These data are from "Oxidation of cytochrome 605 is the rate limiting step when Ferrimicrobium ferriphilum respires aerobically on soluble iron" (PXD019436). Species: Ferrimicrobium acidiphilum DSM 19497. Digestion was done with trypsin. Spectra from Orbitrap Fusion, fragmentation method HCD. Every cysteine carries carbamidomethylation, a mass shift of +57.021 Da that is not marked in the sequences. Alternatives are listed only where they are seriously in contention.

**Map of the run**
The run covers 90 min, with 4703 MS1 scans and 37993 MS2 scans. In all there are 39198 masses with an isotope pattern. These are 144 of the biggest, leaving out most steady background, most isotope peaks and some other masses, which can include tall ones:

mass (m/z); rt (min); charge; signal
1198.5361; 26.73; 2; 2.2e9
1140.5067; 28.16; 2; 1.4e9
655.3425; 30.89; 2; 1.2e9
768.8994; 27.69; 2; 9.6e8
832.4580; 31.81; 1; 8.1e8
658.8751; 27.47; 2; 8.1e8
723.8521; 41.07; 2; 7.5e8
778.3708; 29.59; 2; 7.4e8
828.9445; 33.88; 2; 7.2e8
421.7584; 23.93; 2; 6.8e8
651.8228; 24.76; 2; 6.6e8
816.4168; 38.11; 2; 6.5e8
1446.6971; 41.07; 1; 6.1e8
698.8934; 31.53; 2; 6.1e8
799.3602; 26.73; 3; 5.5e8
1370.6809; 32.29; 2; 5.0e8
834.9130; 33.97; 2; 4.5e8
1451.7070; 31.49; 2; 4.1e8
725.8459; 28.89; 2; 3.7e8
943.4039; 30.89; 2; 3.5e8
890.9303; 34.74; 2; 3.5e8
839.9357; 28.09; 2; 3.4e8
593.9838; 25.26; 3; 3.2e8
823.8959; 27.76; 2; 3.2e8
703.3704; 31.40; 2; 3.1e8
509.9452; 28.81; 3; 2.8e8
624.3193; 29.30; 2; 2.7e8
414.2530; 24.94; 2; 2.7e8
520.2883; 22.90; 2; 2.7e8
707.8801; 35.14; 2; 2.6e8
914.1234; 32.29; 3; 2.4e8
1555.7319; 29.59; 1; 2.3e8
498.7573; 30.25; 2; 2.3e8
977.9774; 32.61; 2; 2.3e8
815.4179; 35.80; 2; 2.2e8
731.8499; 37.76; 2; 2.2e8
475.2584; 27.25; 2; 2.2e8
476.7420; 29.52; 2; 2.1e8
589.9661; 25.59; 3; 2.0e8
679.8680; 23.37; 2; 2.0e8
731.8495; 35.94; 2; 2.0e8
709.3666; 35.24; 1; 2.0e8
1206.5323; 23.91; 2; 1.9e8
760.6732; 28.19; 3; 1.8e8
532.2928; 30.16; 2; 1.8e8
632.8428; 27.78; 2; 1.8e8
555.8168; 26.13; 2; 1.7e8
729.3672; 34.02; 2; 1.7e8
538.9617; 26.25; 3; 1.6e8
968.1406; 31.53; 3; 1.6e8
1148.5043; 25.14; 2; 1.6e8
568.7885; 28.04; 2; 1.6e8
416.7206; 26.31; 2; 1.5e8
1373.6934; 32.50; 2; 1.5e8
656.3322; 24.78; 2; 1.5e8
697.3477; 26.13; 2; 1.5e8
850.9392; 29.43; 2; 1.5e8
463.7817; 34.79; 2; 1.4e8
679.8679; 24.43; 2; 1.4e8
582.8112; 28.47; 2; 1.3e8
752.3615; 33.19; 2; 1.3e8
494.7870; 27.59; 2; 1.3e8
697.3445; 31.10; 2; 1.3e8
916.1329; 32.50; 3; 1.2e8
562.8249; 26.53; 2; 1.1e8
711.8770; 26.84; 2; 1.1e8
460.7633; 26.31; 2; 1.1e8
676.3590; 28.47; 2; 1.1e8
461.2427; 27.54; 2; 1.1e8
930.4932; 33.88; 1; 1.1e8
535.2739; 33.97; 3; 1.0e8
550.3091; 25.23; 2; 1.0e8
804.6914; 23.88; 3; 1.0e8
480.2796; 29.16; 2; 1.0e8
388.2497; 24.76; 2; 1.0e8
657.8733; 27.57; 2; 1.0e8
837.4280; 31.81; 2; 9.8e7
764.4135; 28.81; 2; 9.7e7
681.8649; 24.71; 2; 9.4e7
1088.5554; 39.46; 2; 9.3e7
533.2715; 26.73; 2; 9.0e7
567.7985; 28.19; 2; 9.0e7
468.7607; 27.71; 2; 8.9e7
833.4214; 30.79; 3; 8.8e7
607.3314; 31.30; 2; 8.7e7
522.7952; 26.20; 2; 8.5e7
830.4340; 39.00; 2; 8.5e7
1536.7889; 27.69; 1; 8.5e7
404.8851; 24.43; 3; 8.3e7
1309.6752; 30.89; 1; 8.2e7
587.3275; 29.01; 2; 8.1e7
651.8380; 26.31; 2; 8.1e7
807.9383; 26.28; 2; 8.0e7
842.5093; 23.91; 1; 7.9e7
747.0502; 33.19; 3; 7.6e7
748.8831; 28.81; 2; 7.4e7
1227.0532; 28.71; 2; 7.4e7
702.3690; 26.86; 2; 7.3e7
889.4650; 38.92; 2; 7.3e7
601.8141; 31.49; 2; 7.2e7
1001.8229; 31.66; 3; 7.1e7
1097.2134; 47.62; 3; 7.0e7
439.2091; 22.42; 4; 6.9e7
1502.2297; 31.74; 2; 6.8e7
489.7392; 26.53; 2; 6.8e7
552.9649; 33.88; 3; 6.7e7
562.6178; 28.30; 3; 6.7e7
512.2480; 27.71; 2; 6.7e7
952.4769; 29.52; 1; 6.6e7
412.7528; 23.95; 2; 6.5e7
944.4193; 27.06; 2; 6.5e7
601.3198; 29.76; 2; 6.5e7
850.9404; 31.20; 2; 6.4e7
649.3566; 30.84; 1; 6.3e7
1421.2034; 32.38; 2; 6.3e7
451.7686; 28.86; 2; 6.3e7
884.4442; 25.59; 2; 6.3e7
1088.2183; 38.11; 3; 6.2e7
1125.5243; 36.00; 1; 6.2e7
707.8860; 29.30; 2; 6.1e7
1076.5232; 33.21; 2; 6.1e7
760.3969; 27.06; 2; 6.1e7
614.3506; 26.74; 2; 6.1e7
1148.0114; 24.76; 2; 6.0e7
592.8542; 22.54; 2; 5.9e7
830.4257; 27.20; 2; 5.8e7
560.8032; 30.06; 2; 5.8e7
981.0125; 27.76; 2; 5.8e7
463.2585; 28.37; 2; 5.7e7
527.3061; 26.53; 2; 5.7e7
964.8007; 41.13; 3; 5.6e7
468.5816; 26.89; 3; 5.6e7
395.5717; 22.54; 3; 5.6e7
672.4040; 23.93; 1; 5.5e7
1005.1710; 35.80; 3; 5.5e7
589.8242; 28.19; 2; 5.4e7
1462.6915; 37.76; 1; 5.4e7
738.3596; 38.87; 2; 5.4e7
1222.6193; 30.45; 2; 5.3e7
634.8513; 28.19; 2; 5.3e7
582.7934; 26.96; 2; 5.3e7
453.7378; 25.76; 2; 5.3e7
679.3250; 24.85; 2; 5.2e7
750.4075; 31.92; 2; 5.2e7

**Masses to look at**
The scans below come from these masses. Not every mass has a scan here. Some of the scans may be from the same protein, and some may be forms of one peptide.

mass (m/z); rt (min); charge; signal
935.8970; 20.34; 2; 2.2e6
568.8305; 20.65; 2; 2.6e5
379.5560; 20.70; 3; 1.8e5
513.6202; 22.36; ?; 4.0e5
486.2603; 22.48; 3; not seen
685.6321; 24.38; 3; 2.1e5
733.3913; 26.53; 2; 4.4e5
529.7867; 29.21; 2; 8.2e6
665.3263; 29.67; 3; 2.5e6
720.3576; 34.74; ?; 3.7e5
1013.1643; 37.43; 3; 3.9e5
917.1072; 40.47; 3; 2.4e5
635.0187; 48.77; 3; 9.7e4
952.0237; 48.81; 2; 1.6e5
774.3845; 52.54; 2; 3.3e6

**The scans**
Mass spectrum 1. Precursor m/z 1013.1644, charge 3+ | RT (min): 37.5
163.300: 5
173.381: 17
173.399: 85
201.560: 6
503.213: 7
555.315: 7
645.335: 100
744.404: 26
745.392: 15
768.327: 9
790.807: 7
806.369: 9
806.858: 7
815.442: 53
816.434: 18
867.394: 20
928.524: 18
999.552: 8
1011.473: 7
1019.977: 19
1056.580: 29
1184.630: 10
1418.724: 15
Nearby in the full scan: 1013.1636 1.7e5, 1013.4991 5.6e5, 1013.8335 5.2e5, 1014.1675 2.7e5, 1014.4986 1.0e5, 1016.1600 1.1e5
Matched peaks:
* 645.335 = y_6
* 744.404 = y_7
* 815.442 = y_8
* 928.524 = y_9
* 999.552 = y_10
* 1056.580 = y_11
* 1184.630 = y_12
* 768.327 = b_7
* 867.394 = b_8
Top hit: TFVDSM(ox)AVTAN(deam)GSELALEQGAIAVPASQSR
Reliability: 0.90
Lower-ranked matches: none
Protein: WD40-like Beta Propeller Repeat protein (FEAC_03170, A0A0D8FXK3)

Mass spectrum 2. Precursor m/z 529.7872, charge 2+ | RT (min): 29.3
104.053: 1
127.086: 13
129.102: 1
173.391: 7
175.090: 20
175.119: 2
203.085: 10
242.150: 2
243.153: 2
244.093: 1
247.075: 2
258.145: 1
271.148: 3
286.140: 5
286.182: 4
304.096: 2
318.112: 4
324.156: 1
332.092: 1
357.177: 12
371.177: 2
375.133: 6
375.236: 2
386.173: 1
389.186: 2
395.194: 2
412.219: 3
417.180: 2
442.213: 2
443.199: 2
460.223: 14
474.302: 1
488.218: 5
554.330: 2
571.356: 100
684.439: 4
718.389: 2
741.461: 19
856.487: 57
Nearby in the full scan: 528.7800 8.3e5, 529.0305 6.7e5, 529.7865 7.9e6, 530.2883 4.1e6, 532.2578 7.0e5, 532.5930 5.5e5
Matched peaks:
* 175.119 = y_1
* 375.236 = y_3
* 474.302 = y_4
* 571.356 = y_5
* 286.182 = y_5 2+
* 684.439 = y_6
* 741.461 = y_7
* 856.487 = y_8
* 203.085 = b_2
* 318.112 = b_3
* 375.133 = b_4
* 488.218 = b_5
* 554.330 = y_5-NH3
* 175.090 = a_2
* 460.223 = a_5
* 247.075 = internal MD
* 286.140 = internal DGL
* 304.096 = internal MDG
* 417.180 = internal MDGL
* 104.053 = immonium M
Top hit: AMDGLPVTVR
Reliability: 0.99
Lower-ranked matches: none
Protein: Pyruvate, phosphate dikinase (ppdK, A0A0D8FS54)

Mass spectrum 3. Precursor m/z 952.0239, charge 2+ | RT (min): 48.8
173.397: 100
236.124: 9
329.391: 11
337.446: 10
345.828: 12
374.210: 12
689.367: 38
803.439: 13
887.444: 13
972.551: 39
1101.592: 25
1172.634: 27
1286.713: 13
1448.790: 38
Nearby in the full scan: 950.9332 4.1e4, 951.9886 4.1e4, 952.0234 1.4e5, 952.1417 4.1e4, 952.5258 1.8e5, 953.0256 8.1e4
Matched peaks:
* 689.367 = y_6
* 972.551 = y_9
* 1172.634 = y_11
* 1448.790 = y_13
* 1101.592 = b_10
* 374.210 = y_3-NH3
Top hit: LMPIYLAQ(deam)GLLPSNPFK
Reliability: 0.90
Lower-ranked matches: none
Protein: Pyruvate, phosphate dikinase (ppdK, A0A0D8FS54)

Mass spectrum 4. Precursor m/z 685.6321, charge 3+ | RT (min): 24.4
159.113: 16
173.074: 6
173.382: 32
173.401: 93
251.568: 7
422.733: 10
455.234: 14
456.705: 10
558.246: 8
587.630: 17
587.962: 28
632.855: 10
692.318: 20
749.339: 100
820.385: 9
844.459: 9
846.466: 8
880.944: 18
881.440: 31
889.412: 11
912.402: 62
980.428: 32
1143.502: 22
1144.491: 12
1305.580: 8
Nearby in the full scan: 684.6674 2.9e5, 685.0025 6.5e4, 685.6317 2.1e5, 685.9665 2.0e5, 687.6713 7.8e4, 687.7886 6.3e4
Matched peaks:
* 692.318 = y_6
* 749.339 = y_7
* 912.402 = y_8
* 456.705 = y_8 2+
* 980.428 = b_9
* 1143.502 = b_10
Top hit: SIGPHDVNCYYGGCATQR
Reliability: 0.90
Lower-ranked matches: none
Protein: WD40-like Beta Propeller Repeat protein (FEAC_03170, A0A0D8FXK3)

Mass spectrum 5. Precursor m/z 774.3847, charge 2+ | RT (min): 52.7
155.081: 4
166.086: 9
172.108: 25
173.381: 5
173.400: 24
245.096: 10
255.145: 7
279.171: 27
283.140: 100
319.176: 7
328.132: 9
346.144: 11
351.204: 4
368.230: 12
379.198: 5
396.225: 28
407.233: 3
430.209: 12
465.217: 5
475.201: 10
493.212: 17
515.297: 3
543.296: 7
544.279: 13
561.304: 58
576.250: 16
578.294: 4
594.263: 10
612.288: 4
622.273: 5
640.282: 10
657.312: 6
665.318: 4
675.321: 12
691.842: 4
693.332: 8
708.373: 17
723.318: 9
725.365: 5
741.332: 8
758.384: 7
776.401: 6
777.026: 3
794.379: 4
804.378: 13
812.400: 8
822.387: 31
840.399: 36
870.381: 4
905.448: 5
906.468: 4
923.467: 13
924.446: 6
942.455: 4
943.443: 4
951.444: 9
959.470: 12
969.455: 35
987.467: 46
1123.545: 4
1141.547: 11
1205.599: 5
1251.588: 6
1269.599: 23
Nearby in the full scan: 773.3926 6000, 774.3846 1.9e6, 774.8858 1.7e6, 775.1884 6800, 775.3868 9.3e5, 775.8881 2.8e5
Matched peaks: nothing assigned
Top hit: no confident match

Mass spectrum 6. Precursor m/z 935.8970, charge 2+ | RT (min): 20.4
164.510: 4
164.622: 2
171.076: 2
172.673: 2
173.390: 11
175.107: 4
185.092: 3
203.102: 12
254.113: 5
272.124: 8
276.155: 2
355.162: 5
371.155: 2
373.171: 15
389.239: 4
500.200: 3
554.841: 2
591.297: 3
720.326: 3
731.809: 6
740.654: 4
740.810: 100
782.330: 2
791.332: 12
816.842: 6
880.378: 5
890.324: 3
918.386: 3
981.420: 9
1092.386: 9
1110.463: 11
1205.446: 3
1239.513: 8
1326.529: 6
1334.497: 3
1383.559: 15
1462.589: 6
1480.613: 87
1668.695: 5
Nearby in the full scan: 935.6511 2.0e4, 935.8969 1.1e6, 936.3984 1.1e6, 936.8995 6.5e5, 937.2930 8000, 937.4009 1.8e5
Matched peaks:
* 276.155 = y_2
* 389.239 = y_3
* 591.297 = y_5
* 880.378 = y_7
* 981.420 = y_8
* 1110.463 = y_9
* 1239.513 = y_10
* 1326.529 = y_11
* 1383.559 = y_12
* 1480.613 = y_13
* 740.810 = y_13 2+
* 791.332 = y_14 2+
* 1668.695 = y_15
* 203.102 = b_2
* 1462.589 = y_13-H2O
* 731.809 = y_13-H2O 2+
* 782.330 = y_14-H2O 2+
* 185.092 = b_2-H2O
* 272.124 = b_3-H2O
* 373.171 = b_4-H2O
* 175.107 = a_2
* 371.155 = internal PGSE
* 500.200 = internal PGSEE
Top hit: TTSTPGSEETCESDIEK
Reliability: 0.99
Lower-ranked matches: none
Protein: WD40-like Beta Propeller Repeat protein (FEAC_03170, A0A0D8FXK3)

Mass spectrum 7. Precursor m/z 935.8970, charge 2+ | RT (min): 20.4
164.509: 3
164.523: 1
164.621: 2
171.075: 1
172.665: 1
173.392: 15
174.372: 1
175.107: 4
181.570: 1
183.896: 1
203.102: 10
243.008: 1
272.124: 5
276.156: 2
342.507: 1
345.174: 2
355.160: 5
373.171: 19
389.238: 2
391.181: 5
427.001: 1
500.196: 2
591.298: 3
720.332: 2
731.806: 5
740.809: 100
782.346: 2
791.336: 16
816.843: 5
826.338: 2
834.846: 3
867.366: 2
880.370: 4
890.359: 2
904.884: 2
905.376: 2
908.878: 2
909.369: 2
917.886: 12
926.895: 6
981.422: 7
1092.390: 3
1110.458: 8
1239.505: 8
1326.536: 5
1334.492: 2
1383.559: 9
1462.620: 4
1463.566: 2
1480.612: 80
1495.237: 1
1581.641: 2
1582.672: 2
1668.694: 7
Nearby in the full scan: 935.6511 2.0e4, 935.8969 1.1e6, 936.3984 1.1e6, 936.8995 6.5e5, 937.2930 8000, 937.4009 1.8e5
Same precursor as scan 6 and at about the same time. Recurring here: that scan's y_9, y_10, y_11, y_12, y_13, y_13 2+, y_14 2+ and y_15.
Matched peaks:
* 276.156 = y_2
* 389.238 = y_3
* 591.298 = y_5
* 720.332 = y_6
* 880.370 = y_7
* 981.422 = y_8
* 1110.458 = y_9
* 1239.505 = y_10
* 1326.536 = y_11
* 1383.559 = y_12
* 1480.612 = y_13
* 740.809 = y_13 2+
* 1581.641 = y_14
* 791.336 = y_14 2+
* 1668.694 = y_15
* 834.846 = y_15 2+
* 203.102 = b_2
* 391.181 = b_4
* 890.359 = b_9
* 1462.620 = y_13-H2O
* 1463.566 = y_13-NH3
* 731.806 = y_13-H2O 2+
* 826.338 = y_15-NH3 2+
* 272.124 = b_3-H2O
* 373.171 = b_4-H2O
* 175.107 = a_2
* 926.895 = p-H2O 2+
* 500.196 = internal PGSEE
Top hit: TTSTPGSEETCESDIEK
Reliability: 0.99
Lower-ranked matches: none
Protein: WD40-like Beta Propeller Repeat protein (FEAC_03170, A0A0D8FXK3)

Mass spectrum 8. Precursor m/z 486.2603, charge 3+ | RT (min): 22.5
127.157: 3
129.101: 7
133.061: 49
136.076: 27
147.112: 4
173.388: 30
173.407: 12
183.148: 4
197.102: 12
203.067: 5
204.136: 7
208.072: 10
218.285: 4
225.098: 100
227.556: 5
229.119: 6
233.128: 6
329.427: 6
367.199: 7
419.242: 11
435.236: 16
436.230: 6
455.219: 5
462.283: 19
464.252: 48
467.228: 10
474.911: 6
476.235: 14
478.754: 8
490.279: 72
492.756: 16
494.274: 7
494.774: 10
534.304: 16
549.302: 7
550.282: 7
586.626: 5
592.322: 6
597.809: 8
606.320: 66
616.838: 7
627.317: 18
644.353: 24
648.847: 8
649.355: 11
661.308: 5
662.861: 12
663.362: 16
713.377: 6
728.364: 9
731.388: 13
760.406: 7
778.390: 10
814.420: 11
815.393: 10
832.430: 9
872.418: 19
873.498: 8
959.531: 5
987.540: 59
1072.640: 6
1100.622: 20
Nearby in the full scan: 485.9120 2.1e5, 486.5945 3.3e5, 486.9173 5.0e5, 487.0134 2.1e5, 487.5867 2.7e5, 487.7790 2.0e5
Matched peaks:
* 133.061 = y_1
* 616.838 = y_11 2+
* 225.098 = b_2
* 435.236 = b_4
* 534.304 = b_5
* 492.756 = b_9 2+
* 549.302 = b_10 2+
* 606.320 = b_11 2+
* 662.861 = b_12 2+
* 229.119 = y_2-NH3
* 778.390 = y_7-NH3
* 644.353 = b_6-H2O
* 597.809 = b_11-NH3 2+
* 197.102 = a_2
* 436.230 = internal GQHI
* 663.362 = b_12 2+ iso1
Top hit: SHPIVQGQHININ
Reliability: 0.99
Lower-ranked matches: none
Protein: WD40-like Beta Propeller Repeat protein (FEAC_03170, A0A0D8FXK3)

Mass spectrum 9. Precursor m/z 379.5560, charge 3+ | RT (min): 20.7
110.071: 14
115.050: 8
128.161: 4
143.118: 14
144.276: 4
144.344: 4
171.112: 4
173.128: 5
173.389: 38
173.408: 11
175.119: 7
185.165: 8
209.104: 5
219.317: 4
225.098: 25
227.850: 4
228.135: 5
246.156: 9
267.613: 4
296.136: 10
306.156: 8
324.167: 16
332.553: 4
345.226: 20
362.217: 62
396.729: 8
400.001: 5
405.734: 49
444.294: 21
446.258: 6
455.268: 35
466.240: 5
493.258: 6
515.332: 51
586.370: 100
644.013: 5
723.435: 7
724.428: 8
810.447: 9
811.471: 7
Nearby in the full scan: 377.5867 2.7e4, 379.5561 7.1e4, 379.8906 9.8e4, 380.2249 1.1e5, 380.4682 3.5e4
Matched peaks:
* 175.119 = y_1
* 246.156 = y_2
* 345.226 = y_3
* 444.294 = y_4
* 515.332 = y_5
* 586.370 = y_6
* 723.435 = y_7
* 362.217 = y_7 2+
* 405.734 = y_8 2+
* 455.268 = y_9 2+
* 115.050 = b_2
* 228.135 = b_3
* 446.258 = b_10 2+
* 143.118 = internal GL-CO
* 171.112 = internal GL
* 209.104 = internal HA
* 225.098 = internal SH
* 296.136 = internal SHA
* 306.156 = internal VSH-H2O
* 324.167 = internal VSH
* 110.071 = immonium H
Top hit: GGLVSHAAVVAR
Reliability: 0.99
Lower-ranked matches: none
Protein: Pyruvate, phosphate dikinase (ppdK, A0A0D8FS54)

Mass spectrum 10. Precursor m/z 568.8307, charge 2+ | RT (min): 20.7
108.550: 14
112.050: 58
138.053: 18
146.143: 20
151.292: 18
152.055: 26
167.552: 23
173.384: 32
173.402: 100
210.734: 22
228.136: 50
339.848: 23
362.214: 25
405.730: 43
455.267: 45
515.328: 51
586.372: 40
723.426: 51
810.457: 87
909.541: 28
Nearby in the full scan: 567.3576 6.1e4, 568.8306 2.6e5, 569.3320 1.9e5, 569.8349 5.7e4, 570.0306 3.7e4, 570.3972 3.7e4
The same neutral mass as scan 9, in a different charge state and at about the same time. Shared peaks include scan 9's b_3, y_5, y_6, y_7, y_7 2+, y_8 2+ and y_9 2+.
Matched peaks:
* 515.328 = y_5
* 586.372 = y_6
* 723.426 = y_7
* 362.214 = y_7 2+
* 810.457 = y_8
* 405.730 = y_8 2+
* 909.541 = y_9
* 455.267 = y_9 2+
* 228.136 = b_3
Top hit: GGLVSHAAVVAR
Reliability: 0.90
Lower-ranked matches: none
Protein: Pyruvate, phosphate dikinase (ppdK, A0A0D8FS54)

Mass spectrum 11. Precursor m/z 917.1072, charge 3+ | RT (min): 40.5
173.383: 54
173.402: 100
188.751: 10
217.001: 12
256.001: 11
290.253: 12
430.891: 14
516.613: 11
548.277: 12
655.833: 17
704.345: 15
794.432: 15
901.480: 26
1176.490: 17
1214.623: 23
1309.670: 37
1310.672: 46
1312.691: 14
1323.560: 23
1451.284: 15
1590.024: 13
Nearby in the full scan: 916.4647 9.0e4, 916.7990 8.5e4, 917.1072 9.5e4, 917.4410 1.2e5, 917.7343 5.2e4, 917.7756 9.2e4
Matched peaks:
* 901.480 = y_9
* 1214.623 = y_12
* 1176.490 = b_12
* 1323.560 = b_13
Top hit: DPATGDQGVYGDFLVNAQGEDVVAGVR
Reliability: 0.60
Lower-ranked matches: none
Protein: Pyruvate, phosphate dikinase (ppdK, A0A0D8FS54), if the peptide is right

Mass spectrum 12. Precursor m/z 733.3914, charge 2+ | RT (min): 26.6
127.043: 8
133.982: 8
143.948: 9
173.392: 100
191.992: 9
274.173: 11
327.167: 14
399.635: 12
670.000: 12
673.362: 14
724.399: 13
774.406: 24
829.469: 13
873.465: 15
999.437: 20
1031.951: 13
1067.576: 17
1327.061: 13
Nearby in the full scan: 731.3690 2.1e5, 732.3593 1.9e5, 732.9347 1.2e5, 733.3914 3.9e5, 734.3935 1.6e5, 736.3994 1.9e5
Matched peaks:
* 673.362 = y_6
* 774.406 = y_7
* 873.465 = y_8
* 1067.576 = y_10
* 724.399 = p-H2O 2+
Top hit: VAIDGHVTDGLVNR
Reliability: 0.90
Lower-ranked matches: none
Protein: Anaerobic glycerol-3-phosphate dehydrogenase subunit B (glpB, A0A0D8FSA9)

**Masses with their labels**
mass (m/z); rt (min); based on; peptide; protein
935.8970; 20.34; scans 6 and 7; TTSTPGSEETCESDIEK; WD40-like Beta Propeller Repeat protein (A0A0D8FXK3)
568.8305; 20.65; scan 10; GGLVSHAAVVAR; ppdK
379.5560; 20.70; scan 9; GGLVSHAAVVAR; ppdK
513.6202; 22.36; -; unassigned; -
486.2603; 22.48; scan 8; SHPIVQGQHININ; WD40-like Beta Propeller Repeat protein (A0A0D8FXK3)
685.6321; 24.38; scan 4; SIGPHDVNCYYGGCATQR; WD40-like Beta Propeller Repeat protein (A0A0D8FXK3)
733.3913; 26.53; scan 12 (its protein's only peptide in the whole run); VAIDGHVTDGLVNR; glpB (rests on one peptide)
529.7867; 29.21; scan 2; AMDGLPVTVR; ppdK
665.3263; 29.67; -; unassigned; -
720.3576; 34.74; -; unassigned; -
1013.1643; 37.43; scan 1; TFVDSM(ox)AVTAN(deam)GSELALEQGAIAVPASQSR; WD40-like Beta Propeller Repeat protein (A0A0D8FXK3)
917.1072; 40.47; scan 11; DPATGDQGVYGDFLVNAQGEDVVAGVR (uncertain); ppdK, if the peptide is right
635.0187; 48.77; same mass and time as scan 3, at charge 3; LMPIYLAQ(deam)GLLPSNPFK; ppdK
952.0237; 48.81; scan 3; LMPIYLAQ(deam)GLLPSNPFK; ppdK
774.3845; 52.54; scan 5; unassigned; -

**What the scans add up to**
- Scans 1, 4, 6, 7 and 8: 4 peptides of WD40-like Beta Propeller Repeat protein (FEAC_03170, A0A0D8FXK3). These scans cover residues 94-110, 117-129, 174-203 and 251-268 of its 331 residues.
- Scans 2, 3, 9 and 10: 3 peptides of Pyruvate, phosphate dikinase (ppdK, A0A0D8FS54). These scans cover residues 450-461, 608-617 and 784-800 of its 873 residues. Scan 11 may belong here too.